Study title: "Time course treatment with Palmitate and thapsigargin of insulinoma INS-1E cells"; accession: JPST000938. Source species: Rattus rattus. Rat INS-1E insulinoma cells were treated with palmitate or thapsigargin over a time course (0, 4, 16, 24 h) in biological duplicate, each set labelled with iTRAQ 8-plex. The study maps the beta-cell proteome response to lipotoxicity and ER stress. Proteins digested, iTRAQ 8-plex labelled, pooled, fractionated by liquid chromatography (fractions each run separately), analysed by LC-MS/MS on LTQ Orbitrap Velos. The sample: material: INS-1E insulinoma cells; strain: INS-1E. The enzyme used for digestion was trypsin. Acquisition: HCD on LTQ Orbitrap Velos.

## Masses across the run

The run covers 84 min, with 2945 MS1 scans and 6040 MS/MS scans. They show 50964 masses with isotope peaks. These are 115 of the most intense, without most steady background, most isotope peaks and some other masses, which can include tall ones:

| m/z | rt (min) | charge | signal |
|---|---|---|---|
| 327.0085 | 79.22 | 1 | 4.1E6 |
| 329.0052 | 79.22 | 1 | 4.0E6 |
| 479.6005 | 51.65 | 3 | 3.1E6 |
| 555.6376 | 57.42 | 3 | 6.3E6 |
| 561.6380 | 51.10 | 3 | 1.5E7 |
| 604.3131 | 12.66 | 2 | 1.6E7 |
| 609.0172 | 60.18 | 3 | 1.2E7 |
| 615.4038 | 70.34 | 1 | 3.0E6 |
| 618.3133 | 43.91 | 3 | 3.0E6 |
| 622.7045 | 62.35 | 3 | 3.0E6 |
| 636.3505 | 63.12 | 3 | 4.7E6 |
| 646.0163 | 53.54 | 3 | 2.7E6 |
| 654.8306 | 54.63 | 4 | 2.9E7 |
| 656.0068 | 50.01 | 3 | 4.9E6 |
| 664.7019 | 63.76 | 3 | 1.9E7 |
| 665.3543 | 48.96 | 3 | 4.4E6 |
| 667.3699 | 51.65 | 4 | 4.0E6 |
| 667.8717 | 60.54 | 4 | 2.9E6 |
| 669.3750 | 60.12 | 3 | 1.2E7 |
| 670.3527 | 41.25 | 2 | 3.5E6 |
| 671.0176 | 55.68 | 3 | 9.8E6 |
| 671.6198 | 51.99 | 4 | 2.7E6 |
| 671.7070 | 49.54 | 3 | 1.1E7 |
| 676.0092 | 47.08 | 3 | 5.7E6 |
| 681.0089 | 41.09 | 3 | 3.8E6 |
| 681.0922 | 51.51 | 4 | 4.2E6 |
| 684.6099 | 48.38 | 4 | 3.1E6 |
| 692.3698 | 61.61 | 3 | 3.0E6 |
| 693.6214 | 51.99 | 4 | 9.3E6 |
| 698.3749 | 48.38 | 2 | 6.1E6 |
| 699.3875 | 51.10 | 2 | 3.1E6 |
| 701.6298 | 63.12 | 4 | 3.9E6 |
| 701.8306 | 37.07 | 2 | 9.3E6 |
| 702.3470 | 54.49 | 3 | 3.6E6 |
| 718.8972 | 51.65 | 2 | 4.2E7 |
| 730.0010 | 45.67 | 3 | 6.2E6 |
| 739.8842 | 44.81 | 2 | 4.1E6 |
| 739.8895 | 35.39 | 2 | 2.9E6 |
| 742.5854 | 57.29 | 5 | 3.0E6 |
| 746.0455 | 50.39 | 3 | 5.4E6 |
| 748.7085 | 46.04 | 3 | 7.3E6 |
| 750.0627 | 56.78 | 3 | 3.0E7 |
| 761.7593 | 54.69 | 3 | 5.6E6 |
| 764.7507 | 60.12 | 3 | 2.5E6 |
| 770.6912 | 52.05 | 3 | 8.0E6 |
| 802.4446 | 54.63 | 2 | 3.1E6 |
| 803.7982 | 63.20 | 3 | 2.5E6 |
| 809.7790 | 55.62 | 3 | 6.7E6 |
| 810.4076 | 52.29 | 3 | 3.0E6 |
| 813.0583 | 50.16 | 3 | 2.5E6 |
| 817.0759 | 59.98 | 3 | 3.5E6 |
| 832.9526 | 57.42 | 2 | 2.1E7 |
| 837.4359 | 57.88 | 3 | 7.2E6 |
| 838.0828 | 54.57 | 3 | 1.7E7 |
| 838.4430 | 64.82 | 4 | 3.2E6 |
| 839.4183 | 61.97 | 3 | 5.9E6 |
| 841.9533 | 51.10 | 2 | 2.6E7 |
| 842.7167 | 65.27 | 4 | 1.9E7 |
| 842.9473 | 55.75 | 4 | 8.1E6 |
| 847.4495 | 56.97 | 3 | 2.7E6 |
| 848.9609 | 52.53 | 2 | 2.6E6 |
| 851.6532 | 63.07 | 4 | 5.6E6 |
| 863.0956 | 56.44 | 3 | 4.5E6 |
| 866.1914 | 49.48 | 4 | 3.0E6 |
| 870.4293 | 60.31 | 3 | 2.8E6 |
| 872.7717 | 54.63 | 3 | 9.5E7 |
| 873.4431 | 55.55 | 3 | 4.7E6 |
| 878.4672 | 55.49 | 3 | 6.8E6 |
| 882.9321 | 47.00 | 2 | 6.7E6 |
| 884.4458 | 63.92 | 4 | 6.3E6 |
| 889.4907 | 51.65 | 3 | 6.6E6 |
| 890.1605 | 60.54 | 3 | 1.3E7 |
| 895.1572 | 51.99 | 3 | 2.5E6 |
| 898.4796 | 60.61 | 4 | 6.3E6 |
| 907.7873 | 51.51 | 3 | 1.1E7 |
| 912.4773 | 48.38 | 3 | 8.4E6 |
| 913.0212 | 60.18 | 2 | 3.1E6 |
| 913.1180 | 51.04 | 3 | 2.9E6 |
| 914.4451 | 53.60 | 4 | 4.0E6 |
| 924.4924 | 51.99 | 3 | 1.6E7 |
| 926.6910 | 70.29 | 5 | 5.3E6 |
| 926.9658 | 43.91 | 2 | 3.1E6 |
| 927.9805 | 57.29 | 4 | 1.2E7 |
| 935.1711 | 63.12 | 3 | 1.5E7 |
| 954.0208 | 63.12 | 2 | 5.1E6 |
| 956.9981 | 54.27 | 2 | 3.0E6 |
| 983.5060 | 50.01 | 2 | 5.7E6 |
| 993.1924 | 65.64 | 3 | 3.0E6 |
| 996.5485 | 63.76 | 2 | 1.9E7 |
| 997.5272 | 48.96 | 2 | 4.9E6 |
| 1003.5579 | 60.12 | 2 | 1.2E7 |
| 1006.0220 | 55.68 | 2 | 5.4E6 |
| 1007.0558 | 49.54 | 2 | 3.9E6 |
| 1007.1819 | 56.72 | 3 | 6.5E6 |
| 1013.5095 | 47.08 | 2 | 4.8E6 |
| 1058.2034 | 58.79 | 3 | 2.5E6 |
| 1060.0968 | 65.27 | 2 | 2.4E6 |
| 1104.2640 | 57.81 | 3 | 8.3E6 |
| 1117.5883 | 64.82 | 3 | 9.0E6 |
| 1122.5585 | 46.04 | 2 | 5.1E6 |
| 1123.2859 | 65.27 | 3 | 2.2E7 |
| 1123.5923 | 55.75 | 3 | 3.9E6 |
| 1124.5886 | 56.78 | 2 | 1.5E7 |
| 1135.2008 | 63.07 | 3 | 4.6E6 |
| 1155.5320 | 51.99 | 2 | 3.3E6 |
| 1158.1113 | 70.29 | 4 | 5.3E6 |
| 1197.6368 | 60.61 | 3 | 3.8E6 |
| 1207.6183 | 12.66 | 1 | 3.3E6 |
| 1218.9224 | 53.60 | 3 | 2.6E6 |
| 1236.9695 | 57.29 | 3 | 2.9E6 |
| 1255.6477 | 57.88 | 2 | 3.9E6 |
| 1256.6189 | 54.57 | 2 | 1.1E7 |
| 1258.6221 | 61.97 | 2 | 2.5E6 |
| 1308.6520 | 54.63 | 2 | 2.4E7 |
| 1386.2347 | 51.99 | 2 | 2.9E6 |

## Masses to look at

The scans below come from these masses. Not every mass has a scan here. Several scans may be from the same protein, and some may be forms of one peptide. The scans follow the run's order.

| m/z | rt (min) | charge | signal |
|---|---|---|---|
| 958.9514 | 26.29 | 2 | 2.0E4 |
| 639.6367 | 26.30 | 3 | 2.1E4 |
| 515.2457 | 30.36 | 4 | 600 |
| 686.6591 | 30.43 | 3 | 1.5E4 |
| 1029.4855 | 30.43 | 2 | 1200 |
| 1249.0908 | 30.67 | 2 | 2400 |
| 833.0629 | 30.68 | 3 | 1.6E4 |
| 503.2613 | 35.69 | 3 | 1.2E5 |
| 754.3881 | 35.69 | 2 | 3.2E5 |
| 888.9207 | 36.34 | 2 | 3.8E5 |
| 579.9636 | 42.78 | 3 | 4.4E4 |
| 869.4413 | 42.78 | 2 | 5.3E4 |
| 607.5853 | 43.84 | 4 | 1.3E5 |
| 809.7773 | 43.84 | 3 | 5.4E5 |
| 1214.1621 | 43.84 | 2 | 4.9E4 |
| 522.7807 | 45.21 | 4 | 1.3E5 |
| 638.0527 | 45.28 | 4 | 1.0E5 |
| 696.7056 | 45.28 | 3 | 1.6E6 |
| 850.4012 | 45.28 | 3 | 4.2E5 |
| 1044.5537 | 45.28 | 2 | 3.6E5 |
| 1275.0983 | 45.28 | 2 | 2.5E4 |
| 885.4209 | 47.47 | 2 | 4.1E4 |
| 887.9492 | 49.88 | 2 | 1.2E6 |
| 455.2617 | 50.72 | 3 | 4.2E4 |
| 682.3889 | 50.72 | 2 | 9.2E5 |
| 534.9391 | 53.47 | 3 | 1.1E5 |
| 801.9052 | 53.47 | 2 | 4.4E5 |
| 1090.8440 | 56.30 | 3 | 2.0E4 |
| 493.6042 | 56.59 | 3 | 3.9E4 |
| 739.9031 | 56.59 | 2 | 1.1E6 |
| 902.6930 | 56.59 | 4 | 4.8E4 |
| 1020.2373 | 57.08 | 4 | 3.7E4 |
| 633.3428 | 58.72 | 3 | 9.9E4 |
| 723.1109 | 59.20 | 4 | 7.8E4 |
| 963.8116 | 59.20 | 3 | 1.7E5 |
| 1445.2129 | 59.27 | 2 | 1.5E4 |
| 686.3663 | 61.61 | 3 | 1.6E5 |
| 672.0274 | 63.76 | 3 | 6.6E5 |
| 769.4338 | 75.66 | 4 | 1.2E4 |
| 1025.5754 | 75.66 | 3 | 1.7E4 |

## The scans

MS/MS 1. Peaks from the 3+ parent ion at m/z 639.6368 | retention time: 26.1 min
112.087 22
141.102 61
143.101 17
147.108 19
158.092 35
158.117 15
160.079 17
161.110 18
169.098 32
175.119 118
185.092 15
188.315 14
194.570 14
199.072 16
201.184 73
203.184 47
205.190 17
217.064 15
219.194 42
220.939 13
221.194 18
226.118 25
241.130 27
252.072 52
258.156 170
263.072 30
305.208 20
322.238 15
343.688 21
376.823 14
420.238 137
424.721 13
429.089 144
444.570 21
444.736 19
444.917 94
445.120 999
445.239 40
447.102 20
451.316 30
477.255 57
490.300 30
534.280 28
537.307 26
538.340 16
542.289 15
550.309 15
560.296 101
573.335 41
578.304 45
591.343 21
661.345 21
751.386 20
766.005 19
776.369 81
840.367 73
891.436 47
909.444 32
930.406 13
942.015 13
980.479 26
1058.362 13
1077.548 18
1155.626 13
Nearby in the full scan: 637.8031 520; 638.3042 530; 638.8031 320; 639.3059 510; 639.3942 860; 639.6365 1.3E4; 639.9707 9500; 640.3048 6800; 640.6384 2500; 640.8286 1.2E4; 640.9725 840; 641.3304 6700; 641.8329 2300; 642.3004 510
Peaks accounted for: 175.12 [y1]; 490.30 [y4]; 591.34 [y5]; 751.39 [y6]; 909.44 [y8]; 980.48 [y9]; 1077.55 [y10]; 420.24 [b1]; 477.26 [b2]; 578.30 [b3]; 840.37 [b5]; 158.09 [y1-NH3]; 258.16 [y2-H2O]; 573.34 [y5-H2O]; 891.44 [y8-H2O]; 560.30 [b3-H2O]; 661.35 [b4-CH4SO]; 776.37 [b5-CH4SO]; 550.31 [a3]; 226.12 [int(PAG)]; 112.09 [Imm-R-NH3]; 305.21 [intact tag]
Top hit: [+304.2054]-DGTM[+15.9949]DPAGTC[+57.0215]TTLTR
Reliability: 0.99
From: Sarcosine dehydrogenase, mitochondrial (Sardh, Q64380, Rattus norvegicus)

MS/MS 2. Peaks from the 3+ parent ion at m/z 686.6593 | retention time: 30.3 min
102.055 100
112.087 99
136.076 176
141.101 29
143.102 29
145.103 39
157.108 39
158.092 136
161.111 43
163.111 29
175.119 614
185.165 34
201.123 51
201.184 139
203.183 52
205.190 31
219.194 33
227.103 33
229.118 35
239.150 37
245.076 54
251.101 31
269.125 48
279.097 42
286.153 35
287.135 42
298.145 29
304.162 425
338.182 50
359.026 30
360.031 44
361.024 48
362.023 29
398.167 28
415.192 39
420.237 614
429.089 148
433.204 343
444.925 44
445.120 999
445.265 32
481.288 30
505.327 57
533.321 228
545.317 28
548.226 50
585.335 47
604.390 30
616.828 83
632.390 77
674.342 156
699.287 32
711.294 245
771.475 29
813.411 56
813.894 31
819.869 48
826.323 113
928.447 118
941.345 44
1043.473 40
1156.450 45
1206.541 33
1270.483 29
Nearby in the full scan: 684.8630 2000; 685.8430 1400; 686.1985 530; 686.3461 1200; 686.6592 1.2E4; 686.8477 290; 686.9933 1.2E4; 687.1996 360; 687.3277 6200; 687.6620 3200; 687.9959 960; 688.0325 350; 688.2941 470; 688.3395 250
Peaks accounted for: 175.12 [y1]; 304.16 [y2]; 433.20 [y3]; 548.23 [y4]; 711.29 [y5]; 826.32 [y6]; 941.35 [y7]; 1156.45 [y9]; 1270.48 [y10]; 819.87 [y13 2+]; 420.24 [b1]; 533.32 [b2]; 632.39 [b3]; 616.83 [b8 2+]; 674.34 [b9 2+]; 157.11 [y1-H2O]; 158.09 [y1-NH3]; 286.15 [y2-H2O]; 287.14 [y2-NH3]; 415.19 [y3-H2O]; 771.48 [b4-NH3]; 505.33 [a2]; 604.39 [a3]; 245.08 [int(DE)]; 251.10 [int(DY-CO)]; 279.10 [int(DY)]; 102.06 [Imm-E]; 112.09 [Imm-R-NH3]; 136.08 [Imm-Y]
Top hit: [+304.2054]-DLVRNSQDDYDEER
Reliability: 0.99
From: Signal recognition particle subunit SRP72 (rCG_57035, A6JCW4, Rattus norvegicus)

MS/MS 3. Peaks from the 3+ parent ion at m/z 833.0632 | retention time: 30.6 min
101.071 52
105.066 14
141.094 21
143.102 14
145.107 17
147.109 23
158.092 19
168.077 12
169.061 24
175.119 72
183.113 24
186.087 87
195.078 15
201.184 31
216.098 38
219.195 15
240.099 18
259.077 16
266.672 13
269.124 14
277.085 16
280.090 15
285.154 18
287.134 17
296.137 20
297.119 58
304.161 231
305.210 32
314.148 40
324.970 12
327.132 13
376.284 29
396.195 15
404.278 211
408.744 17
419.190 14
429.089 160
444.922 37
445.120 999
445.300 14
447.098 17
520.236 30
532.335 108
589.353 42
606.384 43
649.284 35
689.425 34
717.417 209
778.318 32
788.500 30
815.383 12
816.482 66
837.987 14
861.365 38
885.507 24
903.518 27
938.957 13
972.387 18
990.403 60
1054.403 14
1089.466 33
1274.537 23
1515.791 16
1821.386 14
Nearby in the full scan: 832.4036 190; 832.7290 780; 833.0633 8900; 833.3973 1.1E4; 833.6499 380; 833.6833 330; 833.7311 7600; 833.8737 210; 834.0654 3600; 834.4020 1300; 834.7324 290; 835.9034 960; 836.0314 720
Peaks accounted for: 175.12 [y1]; 304.16 [y2]; 419.19 [y3]; 520.24 [y4]; 649.28 [y5]; 778.32 [y6]; 1054.40 [y8]; 404.28 [b1]; 532.34 [b2]; 589.35 [b3]; 717.42 [b4]; 816.48 [b5]; 903.52 [b6]; 158.09 [y1-NH3]; 287.13 [y2-NH3]; 861.37 [y7-CH4SO]; 990.40 [y8-CH4SO]; 1089.47 [y9-CH4SO]; 1274.54 [y11-CH4SO]; 885.51 [b6-H2O]; 376.28 [a1]; 689.43 [a4]; 788.50 [a5]; 285.15 [int(GQV)]; 314.15 [int(QGQ)]; 101.07 [Imm-Q]; 305.21 [intact tag]
Top hit: [+304.2054]-VQGQVSQQGQVEM[+15.9949]EETDER
Reliability: 0.99
From: Leukocyte receptor cluster member 1 (Leng1, D3ZER8, Rattus norvegicus)

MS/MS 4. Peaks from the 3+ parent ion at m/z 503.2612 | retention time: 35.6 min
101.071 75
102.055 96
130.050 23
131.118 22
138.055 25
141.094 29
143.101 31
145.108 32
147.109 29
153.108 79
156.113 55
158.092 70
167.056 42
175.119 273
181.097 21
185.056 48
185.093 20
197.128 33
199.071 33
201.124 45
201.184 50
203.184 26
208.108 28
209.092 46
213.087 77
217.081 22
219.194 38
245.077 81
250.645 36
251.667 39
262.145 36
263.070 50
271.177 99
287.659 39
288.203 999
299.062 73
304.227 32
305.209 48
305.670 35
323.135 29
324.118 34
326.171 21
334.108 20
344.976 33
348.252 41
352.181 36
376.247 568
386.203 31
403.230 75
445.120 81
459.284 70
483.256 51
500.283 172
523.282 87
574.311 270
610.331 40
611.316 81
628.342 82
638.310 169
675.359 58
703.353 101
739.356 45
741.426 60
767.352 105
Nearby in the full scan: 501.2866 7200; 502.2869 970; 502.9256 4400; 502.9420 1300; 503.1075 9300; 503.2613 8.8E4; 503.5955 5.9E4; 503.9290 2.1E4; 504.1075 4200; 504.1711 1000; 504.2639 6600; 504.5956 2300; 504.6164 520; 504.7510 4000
Peaks accounted for: 175.12 [y1]; 288.20 [y2]; 403.23 [y3]; 500.28 [y4]; 250.65 [y4 2+]; 628.34 [y5]; 741.43 [y6]; 376.25 [b1]; 523.28 [b2]; 638.31 [b3]; 767.35 [b4]; 158.09 [y1-NH3]; 271.18 [y2-NH3]; 386.20 [y3-NH3]; 483.26 [y4-NH3]; 611.32 [y5-NH3]; 305.67 [y5-H2O 2+]; 459.28 [b2-CH4SO]; 574.31 [b3-CH4SO]; 703.35 [b4-CH4SO]; 348.25 [a1]; 739.36 [a4]; 185.09 [int(PD-CO)]; 213.09 [int(PD)]; 217.08 [int(DE-CO)]; 245.08 [int(DE)]; 263.07 [int(M[+15.9949]D)]; 326.17 [int(PDL)]; 101.07 [Imm-Q]; 102.06 [Imm-E]; 305.21 [intact tag]
Top hit: [+304.2054]-AM[+15.9949]DEIQPDLR
Reliability: 0.99
From: Vacuolar protein sorting-associated protein 28 homolog (Vps28, B5DEN9, Rattus norvegicus)

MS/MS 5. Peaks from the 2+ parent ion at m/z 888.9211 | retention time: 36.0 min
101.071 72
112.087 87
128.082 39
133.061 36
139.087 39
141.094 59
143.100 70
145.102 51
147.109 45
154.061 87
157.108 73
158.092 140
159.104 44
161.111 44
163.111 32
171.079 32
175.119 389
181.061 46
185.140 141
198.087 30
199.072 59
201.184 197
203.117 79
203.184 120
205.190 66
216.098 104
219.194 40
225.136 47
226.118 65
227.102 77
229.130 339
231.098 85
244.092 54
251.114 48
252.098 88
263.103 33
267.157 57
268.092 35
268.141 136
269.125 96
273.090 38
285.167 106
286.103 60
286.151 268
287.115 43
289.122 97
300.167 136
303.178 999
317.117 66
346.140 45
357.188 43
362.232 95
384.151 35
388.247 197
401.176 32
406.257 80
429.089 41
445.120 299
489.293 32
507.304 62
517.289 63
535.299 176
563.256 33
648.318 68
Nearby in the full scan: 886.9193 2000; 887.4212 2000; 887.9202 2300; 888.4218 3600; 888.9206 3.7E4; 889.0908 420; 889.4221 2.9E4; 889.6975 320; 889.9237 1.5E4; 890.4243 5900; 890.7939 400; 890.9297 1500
Peaks accounted for: 175.12 [y1]; 303.18 [y2]; 406.26 [b1]; 535.30 [b2]; 157.11 [y1-H2O]; 158.09 [y1-NH3]; 285.17 [y2-H2O]; 286.15 [y2-NH3]; 401.18 [y3-NH3]; 648.32 [y5-CH4SO]; 517.29 [b2-H2O]; 507.30 [a2]; 101.07 [Imm-Q]; 112.09 [Imm-R-NH3]
Top hit: [+304.2054]-TELSQSDM[+15.9949]FDQR
Reliability: 0.90
From: Eukaryotic peptide chain release factor subunit 1 (Etf1, Q5U2Q7, Rattus norvegicus)

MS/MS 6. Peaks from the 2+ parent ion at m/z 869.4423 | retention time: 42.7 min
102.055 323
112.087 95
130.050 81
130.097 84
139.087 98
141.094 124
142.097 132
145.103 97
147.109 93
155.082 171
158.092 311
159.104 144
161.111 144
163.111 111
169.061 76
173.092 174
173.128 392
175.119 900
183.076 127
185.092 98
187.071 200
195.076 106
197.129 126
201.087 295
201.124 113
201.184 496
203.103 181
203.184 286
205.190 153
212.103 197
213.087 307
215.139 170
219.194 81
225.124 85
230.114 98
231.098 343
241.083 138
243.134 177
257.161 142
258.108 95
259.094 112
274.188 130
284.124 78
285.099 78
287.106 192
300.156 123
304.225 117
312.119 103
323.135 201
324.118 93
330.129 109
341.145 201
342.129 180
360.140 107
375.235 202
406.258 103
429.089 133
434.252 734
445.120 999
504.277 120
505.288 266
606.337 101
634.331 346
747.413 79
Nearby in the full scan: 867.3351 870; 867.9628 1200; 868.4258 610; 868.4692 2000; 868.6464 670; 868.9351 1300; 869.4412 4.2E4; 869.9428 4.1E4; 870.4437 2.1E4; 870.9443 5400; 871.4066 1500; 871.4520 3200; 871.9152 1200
Peaks accounted for: 175.12 [y1]; 274.19 [y2]; 375.24 [y3]; 504.28 [y4]; 434.25 [b1]; 505.29 [b2]; 634.33 [b3]; 747.41 [b4]; 158.09 [y1-NH3]; 257.16 [y2-NH3]; 406.26 [a1]; 606.34 [a3]; 212.10 [int(GAT-H2O)]; 230.11 [int(GAT)]; 258.11 [int(EGA)]; 300.16 [int(LEG)]; 342.13 [int(TEE-H2O)]; 360.14 [int(TEE)]; 102.06 [Imm-E]; 112.09 [Imm-R-NH3]
Top hit: [+304.2054]-EAELEGATEETVR
Reliability: 0.99
From: Methylthioribose-1-phosphate isomerase (Mri1, Q5HZE4, Rattus norvegicus)

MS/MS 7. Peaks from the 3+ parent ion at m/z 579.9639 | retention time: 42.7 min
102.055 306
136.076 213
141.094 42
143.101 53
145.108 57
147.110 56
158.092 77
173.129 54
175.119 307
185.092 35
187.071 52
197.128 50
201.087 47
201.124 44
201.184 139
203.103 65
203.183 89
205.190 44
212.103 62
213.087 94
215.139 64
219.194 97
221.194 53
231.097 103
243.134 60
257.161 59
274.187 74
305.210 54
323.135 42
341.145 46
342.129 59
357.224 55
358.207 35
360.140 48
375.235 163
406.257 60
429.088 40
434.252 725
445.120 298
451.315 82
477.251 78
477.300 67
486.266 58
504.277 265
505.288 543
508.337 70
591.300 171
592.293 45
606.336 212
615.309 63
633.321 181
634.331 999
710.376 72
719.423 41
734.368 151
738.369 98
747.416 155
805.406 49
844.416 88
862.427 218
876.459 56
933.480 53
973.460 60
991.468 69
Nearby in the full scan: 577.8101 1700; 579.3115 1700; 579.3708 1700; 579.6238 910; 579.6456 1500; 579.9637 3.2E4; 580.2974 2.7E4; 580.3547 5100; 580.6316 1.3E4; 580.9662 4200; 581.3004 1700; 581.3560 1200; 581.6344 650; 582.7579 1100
The same neutral mass as scan 6, in a different charge state and at about the same time. Recurring here: scan 6's b1, b2, b3, b4, y1, y2, y3 and y4.
Peaks accounted for: 175.12 [y1]; 274.19 [y2]; 375.24 [y3]; 504.28 [y4]; 633.32 [y5]; 734.37 [y6]; 805.41 [y7]; 862.43 [y8]; 991.47 [y9]; 434.25 [b1]; 505.29 [b2]; 634.33 [b3]; 747.42 [b4]; 876.46 [b5]; 933.48 [b6]; 158.09 [y1-NH3]; 257.16 [y2-NH3]; 357.22 [y3-H2O]; 358.21 [y3-NH3]; 486.27 [y4-H2O]; 615.31 [y5-H2O]; 844.42 [y8-H2O]; 973.46 [y9-H2O]; 406.26 [a1]; 477.30 [a2]; 606.34 [a3]; 719.42 [a4]; 173.13 [int(TV-CO)]; 187.07 [int(EG)]; 201.09 [int(AE)]; 201.12 [int(TV)]; 203.10 [int(TE-CO)]; 213.09 [int(TE-H2O)]; 215.14 [int(EL-CO)]; 231.10 [int(TE)]; 243.13 [int(EL)]; 342.13 [int(TEE-H2O)]; 360.14 [int(TEE)]; 102.06 [Imm-E]; 305.21 [intact tag]
Top hit: [+304.2054]-EAELEGATEETVR
Reliability: 0.99
From: Methylthioribose-1-phosphate isomerase (Mri1, Q5HZE4, Rattus norvegicus)

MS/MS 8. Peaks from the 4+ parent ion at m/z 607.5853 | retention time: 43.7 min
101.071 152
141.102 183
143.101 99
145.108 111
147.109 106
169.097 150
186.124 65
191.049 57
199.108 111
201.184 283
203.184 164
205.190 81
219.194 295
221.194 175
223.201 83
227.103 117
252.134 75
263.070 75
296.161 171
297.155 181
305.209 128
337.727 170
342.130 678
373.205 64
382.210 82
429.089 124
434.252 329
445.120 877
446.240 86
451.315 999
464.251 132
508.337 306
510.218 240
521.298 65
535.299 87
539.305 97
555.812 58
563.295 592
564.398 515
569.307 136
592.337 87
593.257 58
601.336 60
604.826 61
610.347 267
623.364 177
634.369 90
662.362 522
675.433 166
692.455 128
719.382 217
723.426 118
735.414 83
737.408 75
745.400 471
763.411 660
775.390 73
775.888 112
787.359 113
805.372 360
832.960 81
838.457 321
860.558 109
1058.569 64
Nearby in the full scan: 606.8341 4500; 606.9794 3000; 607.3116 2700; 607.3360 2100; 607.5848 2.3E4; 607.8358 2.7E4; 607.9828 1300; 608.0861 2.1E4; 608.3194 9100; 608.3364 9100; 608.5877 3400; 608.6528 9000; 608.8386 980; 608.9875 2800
Peaks accounted for: 451.32 [y1]; 564.40 [y2]; 692.46 [y3]; 601.34 [y8 2+]; 832.96 [y13 2+]; 434.25 [b1]; 563.30 [b2]; 662.36 [b3]; 763.41 [b4]; 1058.57 [b7]; 675.43 [y3-NH3]; 592.34 [y8-H2O 2+]; 745.40 [b4-H2O]; 535.30 [a2]; 634.37 [a3]; 735.41 [a4]; 296.16 [int(TPP)]; 297.16 [int(PAQ)]; 342.13 [int(PED)]; 464.25 [int(PPTPA)]; 510.22 [int(PAPED)]; 101.07 [Imm-Q]; 305.21 [intact tag]
Top hit: [+304.2054]-EEVTPPTPAPEDPAQLK[+304.2054]
Reliability: 0.99
From: Protein LYRIC (Mtdh, Q9Z1W6, Rattus norvegicus)

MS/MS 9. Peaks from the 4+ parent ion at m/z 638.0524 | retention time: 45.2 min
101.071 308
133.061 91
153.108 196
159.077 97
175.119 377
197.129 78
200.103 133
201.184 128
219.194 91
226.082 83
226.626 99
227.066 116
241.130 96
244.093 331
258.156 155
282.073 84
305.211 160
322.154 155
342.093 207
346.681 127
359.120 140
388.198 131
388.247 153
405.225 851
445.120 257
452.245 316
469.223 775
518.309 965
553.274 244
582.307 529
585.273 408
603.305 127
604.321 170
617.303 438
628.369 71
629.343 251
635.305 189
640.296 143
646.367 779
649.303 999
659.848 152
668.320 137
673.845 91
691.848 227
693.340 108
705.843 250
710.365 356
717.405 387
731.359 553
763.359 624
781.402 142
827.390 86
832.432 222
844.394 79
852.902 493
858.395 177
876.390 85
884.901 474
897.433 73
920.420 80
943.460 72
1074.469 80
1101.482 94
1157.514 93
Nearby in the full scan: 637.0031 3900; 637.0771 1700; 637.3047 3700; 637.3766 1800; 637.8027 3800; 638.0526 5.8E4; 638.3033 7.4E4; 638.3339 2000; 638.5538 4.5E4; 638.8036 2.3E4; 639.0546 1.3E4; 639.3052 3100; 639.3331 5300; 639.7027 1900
Peaks accounted for: 175.12 [y1]; 322.15 [y2]; 469.22 [y3]; 582.31 [y4]; 710.37 [y5]; 781.40 [y6]; 452.25 [b1]; 668.32 [b3]; 585.27 [b7 2+]; 649.30 [b8 2+]; 705.84 [b9 2+]; 763.36 [b10 2+]; 827.39 [b11 2+]; 884.90 [b12 2+]; 920.42 [b13 2+]; 258.16 [y2-CH4SO]; 405.23 [y3-CH4SO]; 518.31 [y4-CH4SO]; 646.37 [y5-CH4SO]; 693.34 [y5-NH3]; 717.41 [y6-CH4SO]; 832.43 [y7-CH4SO]; 604.32 [b3-CH4SO]; 640.30 [b8-H2O 2+]; 876.39 [b12-NH3 2+]; 359.12 [int(DQD)]; 101.07 [Imm-Q]; 305.21 [intact tag]
Top hit: [+304.2054]-M[+15.9949]TDTERDQIDQDAQIFM[+15.9949]R
Reliability: 0.99
From: Syntaxin-18 (Stx18, Q68FW4, Rattus norvegicus)

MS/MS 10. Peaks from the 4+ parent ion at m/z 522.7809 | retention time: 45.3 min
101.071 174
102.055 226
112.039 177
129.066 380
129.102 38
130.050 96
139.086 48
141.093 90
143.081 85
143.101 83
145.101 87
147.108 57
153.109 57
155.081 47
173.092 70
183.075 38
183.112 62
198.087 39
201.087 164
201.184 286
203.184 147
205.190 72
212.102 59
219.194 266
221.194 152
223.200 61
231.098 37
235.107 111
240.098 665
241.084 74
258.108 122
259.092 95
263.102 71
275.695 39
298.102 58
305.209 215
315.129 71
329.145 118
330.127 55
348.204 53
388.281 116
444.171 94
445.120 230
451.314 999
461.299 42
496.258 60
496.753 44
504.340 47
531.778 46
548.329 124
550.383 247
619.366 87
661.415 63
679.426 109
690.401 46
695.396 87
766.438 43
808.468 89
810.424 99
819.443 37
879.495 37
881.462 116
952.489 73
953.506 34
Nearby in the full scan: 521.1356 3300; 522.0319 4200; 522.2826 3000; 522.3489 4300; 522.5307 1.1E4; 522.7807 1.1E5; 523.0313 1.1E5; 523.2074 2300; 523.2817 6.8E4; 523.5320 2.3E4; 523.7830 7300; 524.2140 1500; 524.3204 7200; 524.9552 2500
Peaks accounted for: 451.31 [y1]; 550.38 [y2]; 275.70 [y2 2+]; 679.43 [y3]; 808.47 [y4]; 879.50 [y5]; 130.05 [b1]; 258.11 [b2]; 329.15 [b3]; 444.17 [b4]; 661.42 [y3-H2O]; 240.10 [b2-H2O]; 241.08 [b2-NH3]; 102.06 [a1]; 315.13 [int(QAD)]; 330.13 [int(AEE)]; 619.37 [int(DK[+304.2054]A)]; 690.40 [int(DK[+304.2054]AA)]; 695.40 [int(FDK[+304.2054])]; 766.44 [int(FDK[+304.2054]A)]; 810.42 [int(DFDK[+304.2054])]; 101.07 [Imm-Q]; 305.21 [intact tag]
Top hit: [+42.0106]-SQADFDK[+304.2054]AAEEVK[+304.2054]
Reliability: 0.99
From: Acyl-CoA-binding protein (Dbi, P11030, Rattus norvegicus)

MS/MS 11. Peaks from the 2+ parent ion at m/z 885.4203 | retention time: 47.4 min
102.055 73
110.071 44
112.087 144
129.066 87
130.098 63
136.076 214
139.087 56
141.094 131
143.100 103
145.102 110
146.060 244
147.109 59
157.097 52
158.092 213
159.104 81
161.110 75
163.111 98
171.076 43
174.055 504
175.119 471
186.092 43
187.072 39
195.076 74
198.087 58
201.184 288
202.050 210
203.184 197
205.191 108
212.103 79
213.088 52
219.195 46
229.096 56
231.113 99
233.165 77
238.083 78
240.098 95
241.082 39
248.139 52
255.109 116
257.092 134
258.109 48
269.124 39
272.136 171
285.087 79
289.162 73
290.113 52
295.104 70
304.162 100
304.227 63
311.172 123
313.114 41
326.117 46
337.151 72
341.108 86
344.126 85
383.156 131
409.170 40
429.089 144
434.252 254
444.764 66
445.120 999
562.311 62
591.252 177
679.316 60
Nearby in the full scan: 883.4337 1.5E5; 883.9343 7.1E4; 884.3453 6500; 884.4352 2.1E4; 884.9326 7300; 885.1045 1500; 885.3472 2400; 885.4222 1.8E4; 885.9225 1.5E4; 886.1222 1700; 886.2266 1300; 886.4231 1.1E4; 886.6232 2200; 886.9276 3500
Peaks accounted for: -
Top hit: unknown

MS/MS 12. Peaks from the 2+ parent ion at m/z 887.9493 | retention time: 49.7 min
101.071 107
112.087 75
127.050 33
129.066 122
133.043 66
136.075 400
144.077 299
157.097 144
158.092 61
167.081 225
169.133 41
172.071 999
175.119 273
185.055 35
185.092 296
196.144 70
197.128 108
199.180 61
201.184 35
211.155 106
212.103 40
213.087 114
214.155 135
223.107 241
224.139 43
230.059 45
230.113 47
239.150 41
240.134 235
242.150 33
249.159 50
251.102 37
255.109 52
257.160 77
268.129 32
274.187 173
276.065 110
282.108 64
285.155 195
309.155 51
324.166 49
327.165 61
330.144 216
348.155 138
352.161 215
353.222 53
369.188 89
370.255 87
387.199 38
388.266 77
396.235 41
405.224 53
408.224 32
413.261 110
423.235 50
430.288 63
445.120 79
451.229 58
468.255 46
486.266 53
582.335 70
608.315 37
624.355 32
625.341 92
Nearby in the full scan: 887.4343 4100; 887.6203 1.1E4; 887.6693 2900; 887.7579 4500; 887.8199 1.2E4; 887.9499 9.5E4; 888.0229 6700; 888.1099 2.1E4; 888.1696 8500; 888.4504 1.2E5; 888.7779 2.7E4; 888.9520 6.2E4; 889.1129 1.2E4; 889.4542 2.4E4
Peaks accounted for: -
Top hit: unassigned

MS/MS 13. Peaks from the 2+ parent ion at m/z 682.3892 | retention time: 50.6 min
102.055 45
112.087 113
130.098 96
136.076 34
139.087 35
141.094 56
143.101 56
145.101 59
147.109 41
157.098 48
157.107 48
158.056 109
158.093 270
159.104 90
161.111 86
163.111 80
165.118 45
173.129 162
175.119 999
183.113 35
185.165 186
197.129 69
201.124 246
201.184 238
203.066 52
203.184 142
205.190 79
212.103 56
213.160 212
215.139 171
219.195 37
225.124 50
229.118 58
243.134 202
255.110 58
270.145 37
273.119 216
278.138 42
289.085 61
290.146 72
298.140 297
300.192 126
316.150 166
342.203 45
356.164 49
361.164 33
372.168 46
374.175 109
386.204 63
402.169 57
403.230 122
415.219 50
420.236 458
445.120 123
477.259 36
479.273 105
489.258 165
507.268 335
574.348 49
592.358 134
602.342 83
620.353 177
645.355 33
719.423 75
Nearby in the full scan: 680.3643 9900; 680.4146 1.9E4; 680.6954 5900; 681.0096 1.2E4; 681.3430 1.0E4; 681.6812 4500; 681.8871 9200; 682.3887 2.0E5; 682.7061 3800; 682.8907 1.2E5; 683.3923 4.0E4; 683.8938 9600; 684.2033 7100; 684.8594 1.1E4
Peaks accounted for: 175.12 [y1]; 290.15 [y2]; 403.23 [y3]; 645.36 [y5]; 420.24 [b1]; 507.27 [b2]; 620.35 [b3]; 719.42 [b4]; 157.11 [y1-H2O]; 158.09 [y1-NH3]; 273.12 [y2-NH3]; 386.20 [y3-NH3]; 489.26 [b2-H2O]; 602.34 [b3-H2O]; 479.27 [a2]; 592.36 [a3]; 173.13 [int(SI-CO)]; 183.11 [int(SI-H2O)]; 185.17 [int(IV-CO)]; 201.12 [int(SI)]; 213.16 [int(IV)]; 215.14 [int(LE-CO)]; 225.12 [int(LE-H2O)]; 229.12 [int(LD)]; 243.13 [int(LE)]; 300.19 [int(SIV)]; 342.20 [int(VLE)]; 102.06 [Imm-E]; 112.09 [Imm-R-NH3]
Top hit: [+304.2054]-DSIVLELDR
Reliability: 0.99
From: Coatomer subunit epsilon (Cope, A6KA59, Rattus norvegicus)

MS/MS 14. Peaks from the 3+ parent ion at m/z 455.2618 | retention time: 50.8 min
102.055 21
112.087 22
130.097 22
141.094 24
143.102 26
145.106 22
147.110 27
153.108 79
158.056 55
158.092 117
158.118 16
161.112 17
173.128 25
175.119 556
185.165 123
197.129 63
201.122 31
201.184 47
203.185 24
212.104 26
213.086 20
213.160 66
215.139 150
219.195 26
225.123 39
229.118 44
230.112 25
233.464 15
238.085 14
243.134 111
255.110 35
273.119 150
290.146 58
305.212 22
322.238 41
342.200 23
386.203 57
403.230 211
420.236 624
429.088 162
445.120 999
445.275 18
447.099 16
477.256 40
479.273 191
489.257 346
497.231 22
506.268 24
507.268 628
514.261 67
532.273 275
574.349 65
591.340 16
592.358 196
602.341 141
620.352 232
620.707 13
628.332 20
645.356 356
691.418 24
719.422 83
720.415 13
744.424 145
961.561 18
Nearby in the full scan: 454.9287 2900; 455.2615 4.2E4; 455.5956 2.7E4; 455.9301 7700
The same neutral mass as scan 13, in a different charge state and at about the same time. Shared peaks include that scan's b1, b2, b3, b4, y1, y2, y3 and y5.
Peaks accounted for: 175.12 [y1]; 290.15 [y2]; 403.23 [y3]; 532.27 [y4]; 645.36 [y5]; 744.42 [y6]; 420.24 [b1]; 507.27 [b2]; 620.35 [b3]; 719.42 [b4]; 158.09 [y1-NH3]; 273.12 [y2-NH3]; 386.20 [y3-NH3]; 514.26 [y4-H2O]; 628.33 [y5-NH3]; 489.26 [b2-H2O]; 602.34 [b3-H2O]; 479.27 [a2]; 592.36 [a3]; 691.42 [a4]; 173.13 [int(SI-CO)]; 185.17 [int(IV-CO)]; 201.12 [int(SI)]; 213.16 [int(IV)]; 215.14 [int(LE-CO)]; 225.12 [int(LE-H2O)]; 229.12 [int(LD)]; 243.13 [int(LE)]; 342.20 [int(VLE)]; 102.06 [Imm-E]; 112.09 [Imm-R-NH3]; 305.21 [intact tag]; 720.42 [b4 M+1]
Top hit: [+304.2054]-DSIVLELDR
Reliability: 0.99
From: Coatomer subunit epsilon (Cope, A6KA59, Rattus norvegicus)

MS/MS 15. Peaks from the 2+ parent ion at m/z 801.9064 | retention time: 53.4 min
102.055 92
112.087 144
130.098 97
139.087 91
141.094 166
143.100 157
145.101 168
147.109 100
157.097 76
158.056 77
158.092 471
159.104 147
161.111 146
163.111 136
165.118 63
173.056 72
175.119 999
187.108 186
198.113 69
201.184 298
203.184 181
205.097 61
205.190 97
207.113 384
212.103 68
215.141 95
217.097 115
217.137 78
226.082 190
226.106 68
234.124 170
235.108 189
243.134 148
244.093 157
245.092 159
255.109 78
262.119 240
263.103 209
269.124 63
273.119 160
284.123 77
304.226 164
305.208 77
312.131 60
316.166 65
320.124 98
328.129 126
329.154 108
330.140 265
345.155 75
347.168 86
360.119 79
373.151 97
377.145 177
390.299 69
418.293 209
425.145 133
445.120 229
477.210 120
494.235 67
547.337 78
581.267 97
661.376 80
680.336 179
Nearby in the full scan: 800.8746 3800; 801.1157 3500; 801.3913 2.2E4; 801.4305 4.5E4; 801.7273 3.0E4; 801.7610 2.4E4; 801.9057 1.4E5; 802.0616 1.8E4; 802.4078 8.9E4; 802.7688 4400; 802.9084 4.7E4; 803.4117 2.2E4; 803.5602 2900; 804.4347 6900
Peaks accounted for: 175.12 [y1]; 347.17 [y3]; 494.24 [y4]; 581.27 [y5]; 680.34 [y6]; 418.29 [b1]; 547.34 [b2]; 661.38 [b3]; 158.09 [y1-NH3]; 273.12 [y2-NH3]; 329.15 [y3-H2O]; 330.14 [y3-NH3]; 477.21 [y4-NH3]; 390.30 [a1]; 320.12 [int(FGD)]; 377.15 [int(NFD)]; 102.06 [Imm-E]; 112.09 [Imm-R-NH3]; 305.21 [intact tag]
Top hit: [+304.2054]-IENFDVSFGDR
Reliability: 0.99
From: ATP-binding cassette sub-family F member 3 (Abcf3, Q66H39, Rattus norvegicus)

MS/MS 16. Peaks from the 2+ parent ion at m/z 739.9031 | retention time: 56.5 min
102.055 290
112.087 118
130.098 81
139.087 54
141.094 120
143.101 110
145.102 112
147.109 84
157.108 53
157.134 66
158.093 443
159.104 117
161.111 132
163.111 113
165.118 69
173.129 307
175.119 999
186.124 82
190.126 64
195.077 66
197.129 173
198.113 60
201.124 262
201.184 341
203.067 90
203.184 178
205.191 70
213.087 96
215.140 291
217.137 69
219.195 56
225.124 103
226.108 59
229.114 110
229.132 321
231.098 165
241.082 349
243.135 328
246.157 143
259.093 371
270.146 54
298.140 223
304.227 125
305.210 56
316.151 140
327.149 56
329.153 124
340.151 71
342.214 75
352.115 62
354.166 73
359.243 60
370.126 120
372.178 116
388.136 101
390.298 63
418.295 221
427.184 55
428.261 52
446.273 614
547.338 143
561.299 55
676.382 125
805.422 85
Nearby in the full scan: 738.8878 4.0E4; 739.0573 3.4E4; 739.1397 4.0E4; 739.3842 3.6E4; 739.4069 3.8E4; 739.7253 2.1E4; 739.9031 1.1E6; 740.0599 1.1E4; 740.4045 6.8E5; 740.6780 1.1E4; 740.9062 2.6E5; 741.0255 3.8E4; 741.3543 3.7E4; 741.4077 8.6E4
Peaks accounted for: 175.12 [y1]; 246.16 [y2]; 359.24 [y3]; 446.27 [y4]; 561.30 [y5]; 418.30 [b1]; 547.34 [b2]; 676.38 [b3]; 805.42 [b4]; 157.11 [y1-H2O]; 158.09 [y1-NH3]; 229.13 [y2-NH3]; 342.21 [y3-NH3]; 428.26 [y4-H2O]; 390.30 [a1]; 298.14 [int(IDS-H2O)]; 316.15 [int(IDS)]; 354.17 [int(EEI-H2O)]; 370.13 [int(EEE-H2O)]; 372.18 [int(EEI)]; 388.14 [int(EEE)]; 102.06 [Imm-E]; 112.09 [Imm-R-NH3]; 305.21 [intact tag]
Top hit: [+304.2054]-LEEEIDSLAR
Reliability: 0.99
From: Neural proliferation differentiation and control protein 1 (Npdc1, F7EWX9, Rattus norvegicus)

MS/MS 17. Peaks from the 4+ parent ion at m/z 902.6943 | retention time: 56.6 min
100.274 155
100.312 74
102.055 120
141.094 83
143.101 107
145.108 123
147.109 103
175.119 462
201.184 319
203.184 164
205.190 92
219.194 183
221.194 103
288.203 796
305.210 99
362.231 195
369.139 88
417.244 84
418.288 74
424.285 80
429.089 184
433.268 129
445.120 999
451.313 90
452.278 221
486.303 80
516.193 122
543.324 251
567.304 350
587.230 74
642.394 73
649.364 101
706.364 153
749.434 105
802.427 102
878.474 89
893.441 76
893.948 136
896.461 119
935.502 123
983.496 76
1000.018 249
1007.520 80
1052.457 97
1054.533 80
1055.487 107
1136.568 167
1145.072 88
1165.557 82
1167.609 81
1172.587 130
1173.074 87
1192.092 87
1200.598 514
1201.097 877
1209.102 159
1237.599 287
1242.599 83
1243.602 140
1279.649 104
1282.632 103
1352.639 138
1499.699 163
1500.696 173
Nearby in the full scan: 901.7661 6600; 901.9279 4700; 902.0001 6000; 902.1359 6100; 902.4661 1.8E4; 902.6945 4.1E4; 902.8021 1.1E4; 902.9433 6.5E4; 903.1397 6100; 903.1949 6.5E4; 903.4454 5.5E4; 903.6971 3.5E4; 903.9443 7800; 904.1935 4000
Peaks accounted for: 175.12 [y1]; 288.20 [y2]; 486.30 [y4]; 543.32 [y5]; 642.39 [y6]; 802.43 [y7]; 516.19 [b5]; 587.23 [b6]; 369.14 [b4-H2O]; 1200.60 [b22-H2O 2+]; 102.06 [Imm-E]; 1201.10 [b22-H2O 2+ M+1]
Top hit: [+42.0106]-AESGEALGTVPEHERILQEIESTDTAC[+57.0215]VGPTLR
Reliability: 0.90
From: Exocyst complex component 6 (Exoc6, O54923, Rattus norvegicus)

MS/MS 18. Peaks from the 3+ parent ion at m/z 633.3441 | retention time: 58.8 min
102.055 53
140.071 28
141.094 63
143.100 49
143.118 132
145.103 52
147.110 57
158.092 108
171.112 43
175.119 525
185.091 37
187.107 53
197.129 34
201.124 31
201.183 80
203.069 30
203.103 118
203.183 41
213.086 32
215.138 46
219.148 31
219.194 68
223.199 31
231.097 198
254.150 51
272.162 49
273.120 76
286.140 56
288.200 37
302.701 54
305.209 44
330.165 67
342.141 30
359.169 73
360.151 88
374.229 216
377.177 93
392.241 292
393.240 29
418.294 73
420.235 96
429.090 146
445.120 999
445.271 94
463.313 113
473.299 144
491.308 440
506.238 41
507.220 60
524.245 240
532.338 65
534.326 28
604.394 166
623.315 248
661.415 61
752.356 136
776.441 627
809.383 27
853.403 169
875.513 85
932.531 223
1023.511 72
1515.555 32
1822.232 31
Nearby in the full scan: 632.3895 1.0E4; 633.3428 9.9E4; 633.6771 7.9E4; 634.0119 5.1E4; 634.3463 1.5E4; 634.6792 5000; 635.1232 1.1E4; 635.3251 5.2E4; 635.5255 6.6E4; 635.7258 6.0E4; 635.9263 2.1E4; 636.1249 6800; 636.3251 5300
Peaks accounted for: 175.12 [y1]; 377.18 [y3]; 524.25 [y4]; 623.32 [y5]; 752.36 [y6]; 853.40 [y7]; 1023.51 [y9]; 392.24 [b1]; 491.31 [b2]; 604.39 [b3]; 661.42 [b4]; 776.44 [b5]; 875.51 [b6]; 932.53 [b7]; 158.09 [y1-NH3]; 273.12 [y2-NH3]; 359.17 [y3-H2O]; 360.15 [y3-NH3]; 506.24 [y4-H2O]; 507.22 [y4-NH3]; 473.30 [b2-H2O]; 463.31 [a2]; 143.12 [int(LG-CO)]; 171.11 [int(LG)]; 197.13 [int(IT-H2O)]; 203.07 [int(SD)]; 203.10 [int(TE-CO)]; 213.09 [int(TE-H2O)]; 215.14 [int(IT)]; 231.10 [int(TE)]; 254.15 [int(GIT-H2O)]; 272.16 [int(GIT)]; 286.14 [int(LGD)]; 330.17 [int(TEV)]; 102.06 [Imm-E]; 305.21 [intact tag]; 393.24 [b1 M+1]
Top hit: [+304.2054]-SVLGDVGITEVFSDR
Reliability: 0.99
From: Alpha-1-antiproteinase (SERPINA1, P34955, Bos taurus), a common contaminant

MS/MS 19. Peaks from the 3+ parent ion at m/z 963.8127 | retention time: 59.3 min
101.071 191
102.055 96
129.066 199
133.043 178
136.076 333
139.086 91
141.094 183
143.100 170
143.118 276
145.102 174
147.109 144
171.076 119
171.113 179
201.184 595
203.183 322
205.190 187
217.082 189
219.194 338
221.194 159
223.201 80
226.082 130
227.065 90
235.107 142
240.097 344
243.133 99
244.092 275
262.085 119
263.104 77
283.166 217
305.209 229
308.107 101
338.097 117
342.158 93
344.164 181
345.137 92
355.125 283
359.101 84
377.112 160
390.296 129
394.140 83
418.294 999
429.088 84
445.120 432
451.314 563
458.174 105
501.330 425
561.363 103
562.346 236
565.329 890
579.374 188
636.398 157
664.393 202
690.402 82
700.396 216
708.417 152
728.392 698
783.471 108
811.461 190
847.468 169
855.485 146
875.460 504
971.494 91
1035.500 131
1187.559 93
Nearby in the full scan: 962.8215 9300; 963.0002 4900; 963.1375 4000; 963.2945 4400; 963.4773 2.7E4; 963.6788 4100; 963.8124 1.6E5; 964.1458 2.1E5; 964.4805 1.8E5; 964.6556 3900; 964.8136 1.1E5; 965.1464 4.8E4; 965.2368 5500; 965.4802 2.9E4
Peaks accounted for: 451.31 [y1]; 579.37 [y2]; 708.42 [y3]; 855.49 [y4]; 418.29 [b1]; 565.33 [b2]; 728.39 [b3]; 875.46 [b4]; 561.36 [y2-H2O]; 562.35 [y2-NH3]; 690.40 [y3-H2O]; 501.33 [b2-CH4SO]; 664.39 [b3-CH4SO]; 811.46 [b4-CH4SO]; 971.49 [b5-CH4SO]; 1187.56 [b7-CH4SO]; 390.30 [a1]; 700.40 [a3]; 847.47 [a4]; 345.14 [int(TDQ)]; 359.10 [int(C[+57.0215]TD-H2O)]; 377.11 [int(C[+57.0215]TD)]; 458.17 [int(M[+15.9949]YF)]; 101.07 [Imm-Q]; 102.06 [Imm-E]; 133.04 [Imm-C(cam)]; 136.08 [Imm-Y]; 305.21 [intact tag]
Top hit: [+304.2054]-LM[+15.9949]YFC[+57.0215]TDQLGLEQDFEQK[+304.2054]
Reliability: 0.99
From: Rho GTPase-activating protein 35 (Arhgap35, P81128, Rattus norvegicus)

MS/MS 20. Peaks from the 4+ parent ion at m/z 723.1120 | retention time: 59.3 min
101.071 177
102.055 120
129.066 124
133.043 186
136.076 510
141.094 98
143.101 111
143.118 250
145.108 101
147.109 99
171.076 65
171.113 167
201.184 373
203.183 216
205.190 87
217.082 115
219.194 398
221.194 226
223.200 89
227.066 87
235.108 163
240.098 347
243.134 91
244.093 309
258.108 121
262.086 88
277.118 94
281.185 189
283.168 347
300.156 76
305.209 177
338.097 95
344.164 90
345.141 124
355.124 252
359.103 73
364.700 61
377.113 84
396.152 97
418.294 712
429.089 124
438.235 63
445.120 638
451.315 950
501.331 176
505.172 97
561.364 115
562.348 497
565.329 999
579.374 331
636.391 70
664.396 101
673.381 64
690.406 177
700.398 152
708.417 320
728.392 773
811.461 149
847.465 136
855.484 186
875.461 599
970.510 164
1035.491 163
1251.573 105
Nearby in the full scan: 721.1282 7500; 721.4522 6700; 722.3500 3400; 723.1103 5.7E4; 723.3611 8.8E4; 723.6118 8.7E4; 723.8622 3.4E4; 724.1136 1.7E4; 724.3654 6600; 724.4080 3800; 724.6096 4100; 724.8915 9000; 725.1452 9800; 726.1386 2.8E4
The same neutral mass as scan 19, in a different charge state and at about the same time. Shared peaks include scan 19's b1, b2, b3, b4, y1, y2, y3 and y4.
Peaks accounted for: 451.32 [y1]; 579.37 [y2]; 708.42 [y3]; 855.48 [y4]; 970.51 [y5]; 418.29 [b1]; 565.33 [b2]; 728.39 [b3]; 875.46 [b4]; 1035.49 [b5]; 1251.57 [b7]; 561.36 [y2-H2O]; 562.35 [y2-NH3]; 690.41 [y3-H2O]; 501.33 [b2-CH4SO]; 664.40 [b3-CH4SO]; 811.46 [b4-CH4SO]; 700.40 [a3]; 847.47 [a4]; 143.12 [int(LG-CO)]; 171.11 [int(LG)]; 217.08 [int(TD)]; 240.10 [int(EQ-H2O)]; 243.13 [int(LE)]; 244.09 [int(DQ)]; 258.11 [int(EQ)]; 262.09 [int(C[+57.0215]T)]; 277.12 [int(FE)]; 300.16 [int(GLE)]; 345.14 [int(TDQ)]; 359.10 [int(C[+57.0215]TD-H2O)]; 377.11 [int(C[+57.0215]TD)]; 505.17 [int(C[+57.0215]TDQ)]; 101.07 [Imm-Q]; 102.06 [Imm-E]; 133.04 [Imm-C(cam)]; 136.08 [Imm-Y]; 305.21 [intact tag]
Top hit: [+304.2054]-LM[+15.9949]YFC[+57.0215]TDQLGLEQDFEQK[+304.2054]
Reliability: 0.99
From: Rho GTPase-activating protein 35 (Arhgap35, P81128, Rattus norvegicus)

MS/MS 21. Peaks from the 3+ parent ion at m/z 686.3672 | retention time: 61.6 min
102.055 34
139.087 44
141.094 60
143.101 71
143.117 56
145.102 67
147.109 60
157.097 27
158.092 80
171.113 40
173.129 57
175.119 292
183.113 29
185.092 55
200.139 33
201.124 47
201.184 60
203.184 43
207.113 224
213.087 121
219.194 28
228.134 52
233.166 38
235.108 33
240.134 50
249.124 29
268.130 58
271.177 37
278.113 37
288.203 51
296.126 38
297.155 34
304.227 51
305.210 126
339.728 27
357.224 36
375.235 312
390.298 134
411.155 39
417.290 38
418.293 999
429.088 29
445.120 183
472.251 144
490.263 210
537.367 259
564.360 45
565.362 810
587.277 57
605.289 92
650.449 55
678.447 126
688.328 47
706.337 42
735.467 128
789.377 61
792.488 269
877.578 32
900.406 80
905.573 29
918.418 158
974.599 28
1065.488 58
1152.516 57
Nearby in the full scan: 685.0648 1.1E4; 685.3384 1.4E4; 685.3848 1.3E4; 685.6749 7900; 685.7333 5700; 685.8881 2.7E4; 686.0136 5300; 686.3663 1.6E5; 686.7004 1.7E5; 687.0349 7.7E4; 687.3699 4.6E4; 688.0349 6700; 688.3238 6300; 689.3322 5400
Peaks accounted for: -
Top hit: unassigned

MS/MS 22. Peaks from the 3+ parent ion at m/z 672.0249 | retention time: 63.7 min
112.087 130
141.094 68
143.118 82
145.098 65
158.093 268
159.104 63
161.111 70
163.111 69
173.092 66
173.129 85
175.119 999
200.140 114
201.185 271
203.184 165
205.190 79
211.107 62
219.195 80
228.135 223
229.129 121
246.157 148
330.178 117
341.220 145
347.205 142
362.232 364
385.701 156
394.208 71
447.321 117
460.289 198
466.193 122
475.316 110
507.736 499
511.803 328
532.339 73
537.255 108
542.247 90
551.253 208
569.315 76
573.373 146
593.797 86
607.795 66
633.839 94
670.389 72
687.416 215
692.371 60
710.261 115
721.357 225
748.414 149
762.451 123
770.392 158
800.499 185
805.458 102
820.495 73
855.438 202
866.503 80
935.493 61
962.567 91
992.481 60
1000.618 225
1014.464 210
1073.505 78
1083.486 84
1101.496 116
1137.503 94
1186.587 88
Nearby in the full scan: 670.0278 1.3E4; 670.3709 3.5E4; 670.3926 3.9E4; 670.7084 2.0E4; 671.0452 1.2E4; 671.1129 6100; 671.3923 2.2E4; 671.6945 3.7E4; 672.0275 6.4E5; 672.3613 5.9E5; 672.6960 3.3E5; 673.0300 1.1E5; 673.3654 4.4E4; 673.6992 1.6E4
Peaks accounted for: -
Top hit: no reliable match

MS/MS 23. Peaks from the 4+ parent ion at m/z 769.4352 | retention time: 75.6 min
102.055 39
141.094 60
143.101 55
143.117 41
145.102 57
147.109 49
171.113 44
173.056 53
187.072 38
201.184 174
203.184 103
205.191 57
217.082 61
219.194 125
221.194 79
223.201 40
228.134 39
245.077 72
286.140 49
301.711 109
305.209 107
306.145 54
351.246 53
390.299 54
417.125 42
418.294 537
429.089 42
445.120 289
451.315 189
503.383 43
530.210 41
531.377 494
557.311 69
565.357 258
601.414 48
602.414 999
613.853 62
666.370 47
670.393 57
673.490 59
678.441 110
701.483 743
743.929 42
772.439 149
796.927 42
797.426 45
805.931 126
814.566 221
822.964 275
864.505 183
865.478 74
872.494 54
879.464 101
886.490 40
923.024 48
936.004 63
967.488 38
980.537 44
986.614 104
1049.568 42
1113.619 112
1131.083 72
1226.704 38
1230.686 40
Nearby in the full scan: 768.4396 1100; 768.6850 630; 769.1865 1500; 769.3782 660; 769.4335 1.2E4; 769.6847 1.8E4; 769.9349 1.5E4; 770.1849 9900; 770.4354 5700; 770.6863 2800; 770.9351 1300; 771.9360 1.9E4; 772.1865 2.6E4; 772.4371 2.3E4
Peaks accounted for: 451.32 [y1]; 565.36 [y2]; 678.44 [y3]; 886.49 [y5]; 1113.62 [y8]; 557.31 [y8 2+]; 1226.70 [y9]; 613.85 [y9 2+]; 670.39 [y10 2+]; 743.93 [y11 2+]; 772.44 [y12 2+]; 822.96 [y13 2+]; 872.49 [y14 2+]; 923.02 [y15 2+]; 980.54 [y16 2+]; 1131.08 [y19 2+]; 418.29 [b1]; 531.38 [b2]; 602.41 [b3]; 701.48 [b4]; 814.57 [b5]; 986.61 [b7]; 1230.69 [b9]; 390.30 [a1]; 503.38 [a2]; 673.49 [a4]; 143.12 [int(AV-CO)]; 171.11 [int(AV)]; 173.06 [int(GD)]; 217.08 [int(DT)]; 228.13 [int(LN)]; 245.08 [int(DE)]; 286.14 [int(IGD)]; 306.15 [int(TGF)]; 417.13 [int(GDED)]; 102.06 [Imm-E]; 305.21 [intact tag]
Top hit: [+304.2054]-LIAVIGDEDTVTGFLLGGIGELNK[+304.2054] plus a sodium ion in place of a proton (+21.982 Da), site not determined
Reliability: 0.90
From: V-type proton ATPase subunit F (Atp6v1f, P50408, Rattus norvegicus)

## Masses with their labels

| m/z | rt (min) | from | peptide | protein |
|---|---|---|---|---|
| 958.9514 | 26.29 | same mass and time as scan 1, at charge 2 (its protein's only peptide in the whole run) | [+304.2054]-DGTM[+15.9949]DPAGTC[+57.0215]TTLTR | Sardh (rests on one peptide) |
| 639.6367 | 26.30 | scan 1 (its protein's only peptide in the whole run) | [+304.2054]-DGTM[+15.9949]DPAGTC[+57.0215]TTLTR | Sardh (rests on one peptide) |
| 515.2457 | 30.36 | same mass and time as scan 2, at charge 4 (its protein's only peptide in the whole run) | [+304.2054]-DLVRNSQDDYDEER | Signal recognition particle subunit SRP72 (A6JCW4) (rests on one peptide) |
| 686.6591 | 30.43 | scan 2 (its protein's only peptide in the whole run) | [+304.2054]-DLVRNSQDDYDEER | Signal recognition particle subunit SRP72 (A6JCW4) (rests on one peptide) |
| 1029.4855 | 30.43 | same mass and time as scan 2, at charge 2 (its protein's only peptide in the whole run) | [+304.2054]-DLVRNSQDDYDEER | Signal recognition particle subunit SRP72 (A6JCW4) (rests on one peptide) |
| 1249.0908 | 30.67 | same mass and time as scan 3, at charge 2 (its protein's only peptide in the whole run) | [+304.2054]-VQGQVSQQGQVEM[+15.9949]EETDER | Leng1 (rests on one peptide) |
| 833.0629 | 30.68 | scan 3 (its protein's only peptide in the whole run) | [+304.2054]-VQGQVSQQGQVEM[+15.9949]EETDER | Leng1 (rests on one peptide) |
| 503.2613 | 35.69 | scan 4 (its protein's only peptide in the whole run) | [+304.2054]-AM[+15.9949]DEIQPDLR | Vps28 (rests on one peptide) |
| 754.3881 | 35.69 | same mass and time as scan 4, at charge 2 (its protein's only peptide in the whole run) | [+304.2054]-AM[+15.9949]DEIQPDLR | Vps28 (rests on one peptide) |
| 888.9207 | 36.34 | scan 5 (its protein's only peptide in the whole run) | [+304.2054]-TELSQSDM[+15.9949]FDQR | Etf1 (rests on one peptide) |
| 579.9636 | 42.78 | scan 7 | [+304.2054]-EAELEGATEETVR | Mri1 |
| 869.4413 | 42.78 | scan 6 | [+304.2054]-EAELEGATEETVR | Mri1 |
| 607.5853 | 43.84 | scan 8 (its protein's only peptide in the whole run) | [+304.2054]-EEVTPPTPAPEDPAQLK[+304.2054] | Mtdh (rests on one peptide) |
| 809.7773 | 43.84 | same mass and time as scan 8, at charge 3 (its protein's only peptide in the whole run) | [+304.2054]-EEVTPPTPAPEDPAQLK[+304.2054] | Mtdh (rests on one peptide) |
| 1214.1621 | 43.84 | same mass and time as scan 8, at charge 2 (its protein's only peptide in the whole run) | [+304.2054]-EEVTPPTPAPEDPAQLK[+304.2054] | Mtdh (rests on one peptide) |
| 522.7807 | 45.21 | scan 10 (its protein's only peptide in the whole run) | [+42.0106]-SQADFDK[+304.2054]AAEEVK[+304.2054] | Dbi (rests on one peptide) |
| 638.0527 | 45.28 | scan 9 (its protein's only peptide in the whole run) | [+304.2054]-M[+15.9949]TDTERDQIDQDAQIFM[+15.9949]R | Stx18 (rests on one peptide) |
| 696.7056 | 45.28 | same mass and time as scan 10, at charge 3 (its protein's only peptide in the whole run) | [+42.0106]-SQADFDK[+304.2054]AAEEVK[+304.2054] | Dbi (rests on one peptide) |
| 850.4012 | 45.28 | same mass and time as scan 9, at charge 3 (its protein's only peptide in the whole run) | [+304.2054]-M[+15.9949]TDTERDQIDQDAQIFM[+15.9949]R | Stx18 (rests on one peptide) |
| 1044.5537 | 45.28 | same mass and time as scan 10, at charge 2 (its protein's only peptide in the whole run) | [+42.0106]-SQADFDK[+304.2054]AAEEVK[+304.2054] | Dbi (rests on one peptide) |
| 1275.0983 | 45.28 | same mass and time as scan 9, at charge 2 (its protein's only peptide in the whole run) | [+304.2054]-M[+15.9949]TDTERDQIDQDAQIFM[+15.9949]R | Stx18 (rests on one peptide) |
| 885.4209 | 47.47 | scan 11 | no label | - |
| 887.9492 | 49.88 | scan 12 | no label | - |
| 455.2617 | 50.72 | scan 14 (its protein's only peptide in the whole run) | [+304.2054]-DSIVLELDR | Cope (rests on one peptide) |
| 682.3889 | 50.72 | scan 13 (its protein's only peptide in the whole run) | [+304.2054]-DSIVLELDR | Cope (rests on one peptide) |
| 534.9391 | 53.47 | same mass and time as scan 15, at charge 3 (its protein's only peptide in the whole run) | [+304.2054]-IENFDVSFGDR | Abcf3 (rests on one peptide) |
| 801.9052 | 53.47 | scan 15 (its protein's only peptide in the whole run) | [+304.2054]-IENFDVSFGDR | Abcf3 (rests on one peptide) |
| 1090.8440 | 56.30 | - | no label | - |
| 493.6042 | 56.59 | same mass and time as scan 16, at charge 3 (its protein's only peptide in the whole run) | [+304.2054]-LEEEIDSLAR | Npdc1 (rests on one peptide) |
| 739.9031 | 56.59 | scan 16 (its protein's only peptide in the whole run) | [+304.2054]-LEEEIDSLAR | Npdc1 (rests on one peptide) |
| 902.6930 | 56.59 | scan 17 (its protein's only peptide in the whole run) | [+42.0106]-AESGEALGTVPEHERILQEIESTDTAC[+57.0215]VGPTLR | Exoc6 (rests on one peptide) |
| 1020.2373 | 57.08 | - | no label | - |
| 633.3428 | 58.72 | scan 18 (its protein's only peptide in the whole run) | [+304.2054]-SVLGDVGITEVFSDR | SERPINA1 of Bos taurus, a contaminant (rests on one peptide) |
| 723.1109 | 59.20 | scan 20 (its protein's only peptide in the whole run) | [+304.2054]-LM[+15.9949]YFC[+57.0215]TDQLGLEQDFEQK[+304.2054] | Arhgap35 (rests on one peptide) |
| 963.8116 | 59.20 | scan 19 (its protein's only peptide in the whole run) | [+304.2054]-LM[+15.9949]YFC[+57.0215]TDQLGLEQDFEQK[+304.2054] | Arhgap35 (rests on one peptide) |
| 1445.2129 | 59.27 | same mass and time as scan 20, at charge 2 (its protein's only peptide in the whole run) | [+304.2054]-LM[+15.9949]YFC[+57.0215]TDQLGLEQDFEQK[+304.2054] | Arhgap35 (rests on one peptide) |
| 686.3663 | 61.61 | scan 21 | no label | - |
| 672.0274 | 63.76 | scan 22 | no label | - |
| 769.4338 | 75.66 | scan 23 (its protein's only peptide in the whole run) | [+304.2054]-LIAVIGDEDTVTGFLLGGIGELNK[+304.2054] plus a sodium ion in place of a proton (+21.982 Da), site not determined | Atp6v1f (rests on one peptide) |
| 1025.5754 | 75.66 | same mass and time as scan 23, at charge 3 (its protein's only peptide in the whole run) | [+304.2054]-LIAVIGDEDTVTGFLLGGIGELNK[+304.2054] with a sodium ion in place of a proton (+21.982 Da); the site is not settled | Atp6v1f (rests on one peptide) |